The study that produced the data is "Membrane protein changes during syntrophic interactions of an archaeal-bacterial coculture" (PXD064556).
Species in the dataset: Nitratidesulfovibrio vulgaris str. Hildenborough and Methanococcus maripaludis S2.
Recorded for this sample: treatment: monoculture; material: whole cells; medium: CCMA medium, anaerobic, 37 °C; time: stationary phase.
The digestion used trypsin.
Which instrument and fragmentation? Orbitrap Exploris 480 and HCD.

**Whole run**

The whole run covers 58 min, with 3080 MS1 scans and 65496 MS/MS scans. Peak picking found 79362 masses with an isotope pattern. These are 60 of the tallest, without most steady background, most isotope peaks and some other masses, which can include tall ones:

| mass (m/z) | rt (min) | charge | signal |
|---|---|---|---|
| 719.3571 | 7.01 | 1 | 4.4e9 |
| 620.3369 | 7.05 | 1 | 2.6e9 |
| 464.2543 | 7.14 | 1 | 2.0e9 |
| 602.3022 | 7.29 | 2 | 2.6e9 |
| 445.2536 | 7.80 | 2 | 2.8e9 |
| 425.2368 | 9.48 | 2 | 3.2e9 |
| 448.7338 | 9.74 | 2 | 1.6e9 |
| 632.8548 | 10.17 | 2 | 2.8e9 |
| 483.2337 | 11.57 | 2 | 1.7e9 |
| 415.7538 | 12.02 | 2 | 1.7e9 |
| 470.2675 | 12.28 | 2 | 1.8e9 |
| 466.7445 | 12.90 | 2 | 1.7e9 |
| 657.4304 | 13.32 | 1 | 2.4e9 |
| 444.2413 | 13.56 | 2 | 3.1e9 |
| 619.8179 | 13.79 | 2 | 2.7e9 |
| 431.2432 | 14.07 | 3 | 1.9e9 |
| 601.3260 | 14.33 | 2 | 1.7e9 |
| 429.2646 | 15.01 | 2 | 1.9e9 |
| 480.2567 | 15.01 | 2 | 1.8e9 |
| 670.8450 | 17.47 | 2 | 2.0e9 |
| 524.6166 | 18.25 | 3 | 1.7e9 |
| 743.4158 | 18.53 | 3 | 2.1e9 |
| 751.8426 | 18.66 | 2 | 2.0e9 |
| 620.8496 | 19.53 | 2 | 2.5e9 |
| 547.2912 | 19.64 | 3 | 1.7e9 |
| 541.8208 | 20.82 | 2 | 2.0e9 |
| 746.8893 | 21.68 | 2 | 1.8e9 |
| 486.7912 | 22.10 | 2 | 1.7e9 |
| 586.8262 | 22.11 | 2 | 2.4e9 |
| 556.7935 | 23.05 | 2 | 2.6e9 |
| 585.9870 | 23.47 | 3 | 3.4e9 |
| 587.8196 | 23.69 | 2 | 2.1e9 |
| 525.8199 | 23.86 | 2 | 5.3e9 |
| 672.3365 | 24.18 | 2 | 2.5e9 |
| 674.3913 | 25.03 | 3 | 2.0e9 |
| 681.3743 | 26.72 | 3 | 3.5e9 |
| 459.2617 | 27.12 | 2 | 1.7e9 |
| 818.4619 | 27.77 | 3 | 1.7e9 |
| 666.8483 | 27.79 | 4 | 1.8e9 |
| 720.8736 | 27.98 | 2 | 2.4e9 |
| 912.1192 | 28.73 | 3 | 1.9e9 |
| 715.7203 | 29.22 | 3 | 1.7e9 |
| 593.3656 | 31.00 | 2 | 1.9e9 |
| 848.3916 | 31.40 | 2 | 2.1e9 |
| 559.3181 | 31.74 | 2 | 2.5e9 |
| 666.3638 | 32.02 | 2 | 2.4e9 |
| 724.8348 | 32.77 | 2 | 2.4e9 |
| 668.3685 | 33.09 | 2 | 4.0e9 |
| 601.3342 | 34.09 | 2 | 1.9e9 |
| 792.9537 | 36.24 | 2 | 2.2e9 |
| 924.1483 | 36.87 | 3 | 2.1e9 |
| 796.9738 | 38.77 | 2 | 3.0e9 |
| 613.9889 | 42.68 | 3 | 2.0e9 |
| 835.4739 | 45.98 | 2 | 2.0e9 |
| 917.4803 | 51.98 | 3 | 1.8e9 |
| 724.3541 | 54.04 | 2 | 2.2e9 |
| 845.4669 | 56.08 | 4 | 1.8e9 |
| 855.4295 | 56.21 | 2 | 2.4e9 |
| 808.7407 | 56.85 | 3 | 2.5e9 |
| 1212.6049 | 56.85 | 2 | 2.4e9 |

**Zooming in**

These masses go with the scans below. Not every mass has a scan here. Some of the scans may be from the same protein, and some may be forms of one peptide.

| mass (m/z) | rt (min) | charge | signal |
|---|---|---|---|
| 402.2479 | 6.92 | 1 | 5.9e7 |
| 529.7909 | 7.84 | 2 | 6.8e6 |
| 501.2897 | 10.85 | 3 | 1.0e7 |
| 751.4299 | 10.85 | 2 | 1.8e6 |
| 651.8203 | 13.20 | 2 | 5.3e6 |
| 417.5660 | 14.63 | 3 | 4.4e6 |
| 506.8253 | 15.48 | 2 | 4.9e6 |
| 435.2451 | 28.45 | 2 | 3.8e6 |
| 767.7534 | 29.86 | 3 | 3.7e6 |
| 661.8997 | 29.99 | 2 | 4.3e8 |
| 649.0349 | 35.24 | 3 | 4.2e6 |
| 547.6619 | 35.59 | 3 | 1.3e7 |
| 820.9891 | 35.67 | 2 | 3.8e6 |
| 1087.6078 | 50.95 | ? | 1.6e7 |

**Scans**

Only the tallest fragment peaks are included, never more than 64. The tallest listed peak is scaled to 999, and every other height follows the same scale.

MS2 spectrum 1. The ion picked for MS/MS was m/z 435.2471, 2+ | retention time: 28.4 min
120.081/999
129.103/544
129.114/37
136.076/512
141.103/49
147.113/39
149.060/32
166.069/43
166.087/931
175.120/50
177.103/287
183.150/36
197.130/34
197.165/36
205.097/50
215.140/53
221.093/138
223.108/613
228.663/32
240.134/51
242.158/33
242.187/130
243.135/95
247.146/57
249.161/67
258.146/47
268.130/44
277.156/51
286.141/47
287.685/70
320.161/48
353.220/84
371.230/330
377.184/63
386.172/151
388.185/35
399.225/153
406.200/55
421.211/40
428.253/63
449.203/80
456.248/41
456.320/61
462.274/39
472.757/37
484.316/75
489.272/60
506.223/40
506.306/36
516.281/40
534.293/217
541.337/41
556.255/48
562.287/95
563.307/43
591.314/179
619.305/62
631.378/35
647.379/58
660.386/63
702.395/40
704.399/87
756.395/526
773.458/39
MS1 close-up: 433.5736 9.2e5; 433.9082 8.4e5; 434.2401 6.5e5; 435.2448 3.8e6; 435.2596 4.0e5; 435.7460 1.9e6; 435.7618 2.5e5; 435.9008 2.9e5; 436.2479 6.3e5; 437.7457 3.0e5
Suggested sequence: IKEIYGF
Estimated confidence: fairly confident
Other possibilities: none in contention
From: Nickel insertion protein (MMP0269, Q6M0K1)
Fragment matches: {"120.081": "Imm-F", "136.076": "Imm-Y", "166.087": "y1", "205.097": "y2-H2O", "215.140": "internal EI-CO", "221.093": "internal YG", "223.108": "y2", "240.134": "internal KE-H2O", "242.187": "b2", "243.135": "internal EI", "249.161": "internal IY-CO", "258.146": "internal KE", "277.156": "internal IY", "353.220": "b3-H2O", "371.230": "b3", "386.172": "y3", "388.185": "internal EIY-H2O", "406.200": "internal EIY", "456.320": "a4", "484.316": "b4", "534.293": "internal KEIY", "647.379": "b5", "704.399": "b6", "756.395": "y6"}

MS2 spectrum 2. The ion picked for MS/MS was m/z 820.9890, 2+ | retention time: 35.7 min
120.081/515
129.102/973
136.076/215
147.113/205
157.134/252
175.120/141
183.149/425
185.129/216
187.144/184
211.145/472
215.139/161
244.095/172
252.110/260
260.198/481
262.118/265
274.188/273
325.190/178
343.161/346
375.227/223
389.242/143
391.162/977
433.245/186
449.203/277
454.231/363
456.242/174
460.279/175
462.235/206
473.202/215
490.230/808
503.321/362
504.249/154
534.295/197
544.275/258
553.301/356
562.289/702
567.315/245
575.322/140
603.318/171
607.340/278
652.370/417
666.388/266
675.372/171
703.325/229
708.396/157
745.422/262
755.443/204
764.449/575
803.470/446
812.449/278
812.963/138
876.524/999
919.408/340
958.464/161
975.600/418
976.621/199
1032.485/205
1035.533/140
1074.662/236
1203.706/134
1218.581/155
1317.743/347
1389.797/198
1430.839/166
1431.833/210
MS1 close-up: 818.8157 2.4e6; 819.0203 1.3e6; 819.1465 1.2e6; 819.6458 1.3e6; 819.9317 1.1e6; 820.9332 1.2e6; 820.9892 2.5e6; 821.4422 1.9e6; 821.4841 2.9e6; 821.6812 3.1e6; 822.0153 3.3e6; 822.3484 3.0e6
Suggested sequence: IPINEVVPYIKDKL
Estimated confidence: confident
Other possibilities: none in contention
From: Glycine--tRNA ligase (glyS, Q6M0Q7)
Fragment matches: {"136.076": "Imm-Y", "183.149": "a2", "211.145": "b2", "260.198": "y2", "325.190": "internal PIN", "343.161": "internal NEV", "375.227": "y3", "454.231": "internal PINE", "503.321": "y4", "553.301": "internal PINEV", "567.315": "b5", "652.370": "internal PINEVV", "666.388": "b6", "755.443": "b13(2+)", "764.449": "y13(2+)", "876.524": "y7", "975.600": "y8", "1074.662": "y9", "1203.706": "y10", "1317.743": "y11", "1430.839": "y12", "1431.833": "y12+i"}

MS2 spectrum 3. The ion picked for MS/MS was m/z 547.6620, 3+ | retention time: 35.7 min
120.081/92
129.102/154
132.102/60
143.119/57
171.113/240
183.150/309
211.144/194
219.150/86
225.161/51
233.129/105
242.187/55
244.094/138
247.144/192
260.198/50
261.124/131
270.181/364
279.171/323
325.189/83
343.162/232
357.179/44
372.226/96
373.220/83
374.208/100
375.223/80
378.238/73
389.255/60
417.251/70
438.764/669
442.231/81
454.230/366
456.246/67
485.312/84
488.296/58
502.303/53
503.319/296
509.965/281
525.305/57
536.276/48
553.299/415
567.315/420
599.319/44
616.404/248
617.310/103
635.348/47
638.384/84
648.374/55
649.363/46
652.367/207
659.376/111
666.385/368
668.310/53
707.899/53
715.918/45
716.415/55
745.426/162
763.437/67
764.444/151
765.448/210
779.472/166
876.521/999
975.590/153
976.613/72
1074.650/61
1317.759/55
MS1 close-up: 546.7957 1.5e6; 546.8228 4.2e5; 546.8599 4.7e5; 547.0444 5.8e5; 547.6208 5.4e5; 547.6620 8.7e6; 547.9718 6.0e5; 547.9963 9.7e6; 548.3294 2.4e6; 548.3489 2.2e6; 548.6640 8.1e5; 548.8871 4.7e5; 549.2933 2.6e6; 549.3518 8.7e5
The same neutral mass as scan 2, in a different charge state and at about the same time. Recurring here: scan 2's b6, y2, y3, y4, y7, y8, y9 and y13(2+).
Suggested sequence: IPINEVVPYIKDKL
Estimated confidence: confident
Other possibilities: none in contention
From: Glycine--tRNA ligase (glyS, Q6M0Q7)
Fragment matches: {"132.102": "y1", "183.150": "a2", "211.144": "b2", "233.129": "internal PY-CO", "242.187": "y2-H2O", "244.094": "internal NE", "260.198": "y2", "261.124": "internal PY", "325.189": "internal PIN", "343.162": "internal NEV", "357.179": "internal INE", "372.226": "internal KDK", "374.208": "internal PYI", "375.223": "y3", "438.764": "y7(2+)", "442.231": "internal NEVV", "454.230": "internal PINE", "456.246": "internal INEV", "485.312": "y4-H2O", "488.296": "y8(2+)", "502.303": "internal PYIK", "503.319": "y4", "509.965": "y13(3+)", "553.299": "internal PINEV", "567.315": "b5", "616.404": "y5", "638.384": "a6", "648.374": "b6-H2O", "649.363": "b6-NH3", "652.367": "internal PINEVV", "659.376": "y11(2+)", "666.385": "b6", "715.918": "y12(2+)", "716.415": "y12(2+)+i", "745.426": "internal PYIKDK", "764.444": "y13(2+)", "765.448": "b7", "779.472": "y6", "876.521": "y7", "975.590": "y8", "1074.650": "y9"}

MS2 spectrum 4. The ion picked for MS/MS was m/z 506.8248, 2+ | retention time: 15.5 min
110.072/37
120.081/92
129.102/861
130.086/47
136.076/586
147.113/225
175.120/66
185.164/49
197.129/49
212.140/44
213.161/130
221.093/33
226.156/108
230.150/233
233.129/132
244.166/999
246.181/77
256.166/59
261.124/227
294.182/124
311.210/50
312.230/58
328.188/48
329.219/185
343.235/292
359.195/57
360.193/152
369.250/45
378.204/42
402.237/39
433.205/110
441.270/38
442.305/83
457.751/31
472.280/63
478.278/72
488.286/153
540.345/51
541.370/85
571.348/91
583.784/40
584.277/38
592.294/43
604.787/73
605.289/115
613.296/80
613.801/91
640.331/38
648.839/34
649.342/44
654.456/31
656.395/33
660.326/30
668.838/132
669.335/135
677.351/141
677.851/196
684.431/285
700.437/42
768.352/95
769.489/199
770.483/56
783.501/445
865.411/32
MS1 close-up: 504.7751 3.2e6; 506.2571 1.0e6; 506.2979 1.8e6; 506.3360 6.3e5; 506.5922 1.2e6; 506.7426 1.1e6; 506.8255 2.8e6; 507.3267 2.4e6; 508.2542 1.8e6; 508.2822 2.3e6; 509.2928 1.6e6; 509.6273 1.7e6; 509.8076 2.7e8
Suggested sequence: TKVLVIDPK
Estimated confidence: confident
Other possibilities: none in contention
From: Nickel insertion protein (MMP0269, Q6M0K1)
Fragment matches: {"129.102": "y1-H2O", "130.086": "y1-NH3", "147.113": "y1", "212.140": "b2-H2O", "226.156": "y2-H2O", "230.150": "b2", "244.166": "y2", "311.210": "b3-H2O", "312.230": "internal VLV", "328.188": "internal VID", "329.219": "b3", "359.195": "y3", "441.270": "internal LVID", "442.305": "b4", "472.280": "y4", "541.370": "b5", "571.348": "y5", "654.456": "b6", "684.431": "y6", "769.489": "b7", "783.501": "y7"}

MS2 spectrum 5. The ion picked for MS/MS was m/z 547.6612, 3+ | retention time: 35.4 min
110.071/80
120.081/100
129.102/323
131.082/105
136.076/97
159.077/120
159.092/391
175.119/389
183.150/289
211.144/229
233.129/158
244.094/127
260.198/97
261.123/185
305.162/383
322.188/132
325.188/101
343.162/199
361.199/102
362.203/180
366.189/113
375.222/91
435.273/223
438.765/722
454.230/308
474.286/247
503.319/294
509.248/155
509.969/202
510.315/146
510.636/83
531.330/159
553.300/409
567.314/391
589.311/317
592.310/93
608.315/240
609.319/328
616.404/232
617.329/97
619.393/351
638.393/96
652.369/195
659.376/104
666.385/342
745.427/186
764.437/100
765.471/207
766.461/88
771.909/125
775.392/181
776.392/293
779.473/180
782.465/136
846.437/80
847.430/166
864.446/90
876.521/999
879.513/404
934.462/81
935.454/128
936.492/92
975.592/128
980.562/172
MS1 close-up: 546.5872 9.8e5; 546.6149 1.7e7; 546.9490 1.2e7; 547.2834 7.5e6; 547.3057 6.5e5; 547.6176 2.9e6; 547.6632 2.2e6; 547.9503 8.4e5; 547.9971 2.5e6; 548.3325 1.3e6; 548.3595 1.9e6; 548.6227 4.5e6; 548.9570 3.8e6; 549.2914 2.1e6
The same neutral mass as scan 2, at another charge and at about the same time. The peaks in common include scan 2's b5, b6, y2, y3, y4, y7, y8 and y13(2+).
Suggested sequence: IPINEVVPYIKDKL
Estimated confidence: confident
Other possibilities: none in contention
From: Glycine--tRNA ligase (glyS, Q6M0Q7)
Fragment matches: {"136.076": "Imm-Y", "183.150": "a2", "211.144": "b2", "260.198": "y2", "325.188": "internal PIN", "343.162": "internal NEV", "375.222": "y3", "438.765": "y7(2+)", "454.230": "internal PINE", "503.319": "y4", "509.969": "y13(3+)", "553.300": "internal PINEV", "567.314": "b5", "616.404": "y5", "617.329": "internal PYIKD", "638.393": "a6", "652.369": "internal PINEVV", "659.376": "y11(2+)", "666.385": "b6", "745.427": "internal PYIKDK", "764.437": "y13(2+)", "779.473": "y6", "876.521": "y7", "975.592": "y8"}
Probably co-isolated: TGDDFKTPYAIIFR/3 at m/z 548.62, with b2 159.077, y1 175.119, y2 322.188, y3 435.273, y5 619.393, y7 879.513, y8 980.562

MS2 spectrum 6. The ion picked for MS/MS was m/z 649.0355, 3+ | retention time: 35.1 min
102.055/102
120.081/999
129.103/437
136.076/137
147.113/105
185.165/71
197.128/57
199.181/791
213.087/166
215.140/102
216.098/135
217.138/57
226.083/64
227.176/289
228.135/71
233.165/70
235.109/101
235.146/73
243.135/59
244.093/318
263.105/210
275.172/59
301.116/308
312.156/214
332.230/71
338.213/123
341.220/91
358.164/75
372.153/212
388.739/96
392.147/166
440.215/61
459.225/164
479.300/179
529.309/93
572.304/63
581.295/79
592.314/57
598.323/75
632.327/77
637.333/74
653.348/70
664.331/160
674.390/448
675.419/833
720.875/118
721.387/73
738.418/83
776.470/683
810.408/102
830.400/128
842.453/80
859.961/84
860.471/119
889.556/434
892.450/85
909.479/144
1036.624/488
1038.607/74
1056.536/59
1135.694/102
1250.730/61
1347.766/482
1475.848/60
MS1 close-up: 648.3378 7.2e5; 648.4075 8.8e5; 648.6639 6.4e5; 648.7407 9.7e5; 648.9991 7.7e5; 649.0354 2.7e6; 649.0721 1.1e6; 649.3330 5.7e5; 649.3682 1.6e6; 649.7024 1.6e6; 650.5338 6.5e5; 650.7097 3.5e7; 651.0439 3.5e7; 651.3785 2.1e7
Suggested sequence: LLNEGAPDVFITPVFGKK
Estimated confidence: confident
Other possibilities: none in contention
From: Nickel insertion protein (MMP0269, Q6M0K1)
Fragment matches: {"102.055": "Imm-E", "120.081": "Imm-F", "129.103": "y1-H2O", "147.113": "y1", "197.128": "internal PV", "199.181": "a2", "213.087": "internal PD", "215.140": "internal IT", "216.098": "internal NE-CO", "226.083": "internal NE-H2O", "227.176": "b2", "228.135": "internal LN", "244.093": "internal NE", "301.116": "internal NEG", "312.156": "internal PDV", "332.230": "y3", "338.213": "y6(2+)", "341.220": "b3", "372.153": "internal NEGA", "388.739": "y7(2+)", "459.225": "internal PDVF", "479.300": "y4", "581.295": "b6-NH3", "598.323": "b6", "674.390": "y12(2+)", "675.419": "y6", "738.418": "y14(2+)", "776.470": "y7", "810.408": "b8", "859.961": "y16(2+)", "889.556": "y8", "892.450": "b9-NH3", "909.479": "b9", "1036.624": "y9", "1056.536": "b10", "1135.694": "y10", "1250.730": "y11", "1347.766": "y12"}

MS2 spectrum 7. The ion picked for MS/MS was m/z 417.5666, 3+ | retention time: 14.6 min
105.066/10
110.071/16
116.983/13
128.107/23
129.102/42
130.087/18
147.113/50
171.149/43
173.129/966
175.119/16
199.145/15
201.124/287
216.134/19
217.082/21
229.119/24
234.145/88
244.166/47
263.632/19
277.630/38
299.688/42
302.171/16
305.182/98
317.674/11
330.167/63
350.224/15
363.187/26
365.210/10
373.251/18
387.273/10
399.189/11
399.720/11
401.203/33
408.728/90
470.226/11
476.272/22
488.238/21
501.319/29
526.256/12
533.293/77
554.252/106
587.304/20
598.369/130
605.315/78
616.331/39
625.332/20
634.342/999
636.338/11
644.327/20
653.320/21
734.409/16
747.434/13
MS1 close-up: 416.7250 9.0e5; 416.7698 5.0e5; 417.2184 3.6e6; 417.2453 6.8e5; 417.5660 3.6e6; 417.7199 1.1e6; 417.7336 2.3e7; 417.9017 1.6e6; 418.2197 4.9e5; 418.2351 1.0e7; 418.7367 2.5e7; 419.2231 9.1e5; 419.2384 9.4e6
Suggested sequence: RMEHVPNVLR
Estimated confidence: fairly confident
Other possibilities: none in contention
From: Nickel insertion protein (MMP0269, Q6M0K1)
Fragment matches: {"110.071": "Imm-H", "175.119": "y1", "277.630": "b4(2+)", "299.688": "y5(2+)", "387.273": "y3", "501.319": "y4", "526.256": "a4", "554.252": "b4", "598.369": "y5", "653.320": "b5"}

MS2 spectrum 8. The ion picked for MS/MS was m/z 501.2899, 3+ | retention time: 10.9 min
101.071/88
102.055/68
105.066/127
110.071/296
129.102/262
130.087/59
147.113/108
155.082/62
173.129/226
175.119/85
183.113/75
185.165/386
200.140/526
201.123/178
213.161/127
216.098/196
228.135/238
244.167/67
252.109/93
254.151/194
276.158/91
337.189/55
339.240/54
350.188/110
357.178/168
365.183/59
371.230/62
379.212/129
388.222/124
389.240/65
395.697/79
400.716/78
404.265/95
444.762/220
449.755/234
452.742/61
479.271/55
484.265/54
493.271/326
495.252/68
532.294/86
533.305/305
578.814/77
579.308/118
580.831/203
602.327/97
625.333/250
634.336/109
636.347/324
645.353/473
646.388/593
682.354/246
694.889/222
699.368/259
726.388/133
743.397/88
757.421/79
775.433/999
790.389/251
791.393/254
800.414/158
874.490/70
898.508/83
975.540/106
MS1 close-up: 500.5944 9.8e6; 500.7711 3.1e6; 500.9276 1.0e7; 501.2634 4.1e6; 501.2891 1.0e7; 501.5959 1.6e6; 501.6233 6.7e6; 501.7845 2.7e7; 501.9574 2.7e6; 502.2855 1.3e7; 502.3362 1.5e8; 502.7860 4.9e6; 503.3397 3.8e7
Suggested sequence: LVEGKTDEKIIEK
Estimated confidence: confident
Other possibilities: none in contention
From: Nickel insertion protein (MMP0269, Q6M0K1)
Fragment matches: {"102.055": "Imm-E", "129.102": "y1-H2O", "130.087": "y1-NH3", "147.113": "y1", "185.165": "a2", "213.161": "b2", "276.158": "y2", "371.230": "y3-H2O", "389.240": "y3", "479.271": "y8-H2O(2+)", "580.831": "y10(2+)", "636.347": "y11-H2O(2+)", "645.353": "y11(2+)", "694.889": "y12(2+)", "743.397": "b7", "874.490": "y7", "975.540": "y8"}
Probably co-isolated: NLEIEKTR/2 at m/z 501.79, with y1 175.119, b2 228.135, b3 357.178, y3 404.265, y4 533.305, y5 646.388, y6 775.433

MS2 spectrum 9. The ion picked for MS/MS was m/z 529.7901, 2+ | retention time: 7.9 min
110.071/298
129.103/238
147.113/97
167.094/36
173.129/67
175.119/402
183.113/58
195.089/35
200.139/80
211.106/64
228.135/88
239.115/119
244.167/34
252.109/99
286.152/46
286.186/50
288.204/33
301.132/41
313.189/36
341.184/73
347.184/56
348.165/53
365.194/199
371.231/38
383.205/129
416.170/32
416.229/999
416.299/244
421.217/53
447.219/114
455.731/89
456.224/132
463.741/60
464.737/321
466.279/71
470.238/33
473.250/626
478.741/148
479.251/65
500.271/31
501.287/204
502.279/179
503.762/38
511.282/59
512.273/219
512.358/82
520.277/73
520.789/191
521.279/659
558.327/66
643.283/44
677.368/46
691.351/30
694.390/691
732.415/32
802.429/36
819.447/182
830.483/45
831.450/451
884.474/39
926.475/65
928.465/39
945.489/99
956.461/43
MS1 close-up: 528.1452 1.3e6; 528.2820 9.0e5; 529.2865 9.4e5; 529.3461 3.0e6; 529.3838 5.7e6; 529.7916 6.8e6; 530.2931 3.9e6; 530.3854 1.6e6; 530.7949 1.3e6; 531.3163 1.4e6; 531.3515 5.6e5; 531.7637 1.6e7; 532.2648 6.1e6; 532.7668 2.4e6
Suggested sequence: INHYDKIR
Estimated confidence: confident
Other possibilities: none in contention
From: Nickel insertion protein (MMP0269, Q6M0K1)
Fragment matches: {"110.071": "Imm-H", "175.119": "y1", "200.139": "a2", "211.106": "b2-NH3", "228.135": "b2", "252.109": "internal NH", "288.204": "y2", "301.132": "internal HY", "347.184": "b3-H2O", "348.165": "b3-NH3", "365.194": "b3", "416.229": "y6(2+)", "416.299": "y3", "464.737": "y7-NH3(2+)", "473.250": "y7(2+)", "520.277": "internal YDKI", "520.789": "prec-H2O(2+)", "521.279": "prec-NH3(2+)", "643.283": "b5", "677.368": "y5-NH3", "694.390": "y5", "831.450": "y6", "928.465": "y7-NH3", "945.489": "y7"}

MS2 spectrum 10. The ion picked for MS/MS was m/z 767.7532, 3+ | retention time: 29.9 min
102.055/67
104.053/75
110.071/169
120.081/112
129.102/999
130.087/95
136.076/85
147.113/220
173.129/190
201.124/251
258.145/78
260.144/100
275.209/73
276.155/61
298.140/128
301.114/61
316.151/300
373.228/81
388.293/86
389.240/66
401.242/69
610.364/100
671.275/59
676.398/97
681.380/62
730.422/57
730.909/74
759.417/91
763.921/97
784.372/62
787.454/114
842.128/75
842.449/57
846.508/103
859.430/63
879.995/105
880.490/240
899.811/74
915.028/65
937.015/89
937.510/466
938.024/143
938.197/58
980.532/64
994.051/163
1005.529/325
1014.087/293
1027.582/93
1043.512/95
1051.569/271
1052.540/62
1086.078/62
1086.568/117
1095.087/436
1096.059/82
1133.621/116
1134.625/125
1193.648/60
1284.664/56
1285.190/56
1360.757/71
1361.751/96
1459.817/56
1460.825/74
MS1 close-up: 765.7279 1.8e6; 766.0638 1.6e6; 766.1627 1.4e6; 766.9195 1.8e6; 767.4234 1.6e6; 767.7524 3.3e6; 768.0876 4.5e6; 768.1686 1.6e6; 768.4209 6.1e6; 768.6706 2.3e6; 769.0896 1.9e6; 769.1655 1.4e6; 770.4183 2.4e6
Suggested sequence: ISDLNGEIVNIKPEFEDLKK
Estimated confidence: confident
Other possibilities: none in contention
From: Nickel insertion protein (MMP0269, Q6M0K1)
Fragment matches: {"102.055": "Imm-E", "120.081": "Imm-F", "129.102": "y1-H2O", "130.087": "y1-NH3", "147.113": "y1", "173.129": "a2", "201.124": "b2", "275.209": "y2", "298.140": "b3-H2O", "301.114": "internal NGE", "316.151": "b3", "388.293": "y3", "730.422": "y12(2+)", "879.995": "y15(2+)", "937.015": "y16(2+)", "1005.529": "y8", "1086.078": "y19-NH3(2+)", "1133.621": "y9", "1134.625": "y9+i", "1360.757": "y11", "1361.751": "y11+i", "1459.817": "y12", "1460.825": "y12+i"}

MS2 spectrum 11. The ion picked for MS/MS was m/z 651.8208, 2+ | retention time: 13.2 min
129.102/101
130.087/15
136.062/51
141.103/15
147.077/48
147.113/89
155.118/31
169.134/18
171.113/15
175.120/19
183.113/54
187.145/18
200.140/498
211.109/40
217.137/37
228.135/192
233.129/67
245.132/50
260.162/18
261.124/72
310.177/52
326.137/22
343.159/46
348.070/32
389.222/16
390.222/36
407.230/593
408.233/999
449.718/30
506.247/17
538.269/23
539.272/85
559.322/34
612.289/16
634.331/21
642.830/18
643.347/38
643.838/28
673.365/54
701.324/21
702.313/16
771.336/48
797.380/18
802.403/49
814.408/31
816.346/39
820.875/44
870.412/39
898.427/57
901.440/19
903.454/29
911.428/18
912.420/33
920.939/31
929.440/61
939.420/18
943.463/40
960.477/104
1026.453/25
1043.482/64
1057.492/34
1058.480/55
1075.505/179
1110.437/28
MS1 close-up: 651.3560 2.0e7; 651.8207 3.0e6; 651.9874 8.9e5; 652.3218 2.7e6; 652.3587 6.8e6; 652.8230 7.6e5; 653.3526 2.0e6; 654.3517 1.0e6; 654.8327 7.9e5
Suggested sequence: no peptide assigned

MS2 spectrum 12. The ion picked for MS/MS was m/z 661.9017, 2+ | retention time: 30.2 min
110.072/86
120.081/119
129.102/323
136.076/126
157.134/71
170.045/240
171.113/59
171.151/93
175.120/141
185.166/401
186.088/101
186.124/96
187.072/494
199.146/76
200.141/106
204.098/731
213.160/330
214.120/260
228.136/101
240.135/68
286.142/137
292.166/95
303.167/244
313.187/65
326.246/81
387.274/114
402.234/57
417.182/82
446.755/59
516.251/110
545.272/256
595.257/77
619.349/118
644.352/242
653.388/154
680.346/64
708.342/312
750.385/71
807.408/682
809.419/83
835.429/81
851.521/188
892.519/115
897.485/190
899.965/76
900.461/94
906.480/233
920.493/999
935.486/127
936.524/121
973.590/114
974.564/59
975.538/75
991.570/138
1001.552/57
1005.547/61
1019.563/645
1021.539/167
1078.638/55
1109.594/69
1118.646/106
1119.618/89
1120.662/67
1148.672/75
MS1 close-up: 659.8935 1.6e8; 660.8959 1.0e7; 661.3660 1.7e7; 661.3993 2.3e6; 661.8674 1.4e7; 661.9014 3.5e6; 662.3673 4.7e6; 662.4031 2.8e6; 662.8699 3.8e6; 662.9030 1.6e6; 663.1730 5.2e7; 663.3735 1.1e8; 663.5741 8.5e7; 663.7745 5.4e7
Suggested sequence: unidentified

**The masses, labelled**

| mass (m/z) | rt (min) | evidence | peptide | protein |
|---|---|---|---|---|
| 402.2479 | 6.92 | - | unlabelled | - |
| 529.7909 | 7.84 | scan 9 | INHYDKIR | Nickel insertion protein (Q6M0K1) |
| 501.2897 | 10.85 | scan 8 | LVEGKTDEKIIEK | Nickel insertion protein (Q6M0K1) |
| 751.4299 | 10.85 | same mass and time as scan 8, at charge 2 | LVEGKTDEKIIEK | Nickel insertion protein (Q6M0K1) |
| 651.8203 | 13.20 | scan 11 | unlabelled | - |
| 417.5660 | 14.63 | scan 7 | RMEHVPNVLR | Nickel insertion protein (Q6M0K1) |
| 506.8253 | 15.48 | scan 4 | TKVLVIDPK | Nickel insertion protein (Q6M0K1) |
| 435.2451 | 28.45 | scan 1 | IKEIYGF | Nickel insertion protein (Q6M0K1) |
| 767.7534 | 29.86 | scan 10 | ISDLNGEIVNIKPEFEDLKK | Nickel insertion protein (Q6M0K1) |
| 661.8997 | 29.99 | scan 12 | unlabelled | - |
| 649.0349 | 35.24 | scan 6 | LLNEGAPDVFITPVFGKK | Nickel insertion protein (Q6M0K1) |
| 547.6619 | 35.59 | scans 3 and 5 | IPINEVVPYIKDKL | glyS |
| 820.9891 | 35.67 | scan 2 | IPINEVVPYIKDKL | glyS |
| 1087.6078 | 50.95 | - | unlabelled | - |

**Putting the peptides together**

- Scans 1, 4, 6, 7, 8, 9 and 10: 7 peptides of Nickel insertion protein (MMP0269, Q6M0K1). These scans cover residues 2-10, 233-255, 278-295, 329-336, 359-378 and 398-404 of its 404 residues.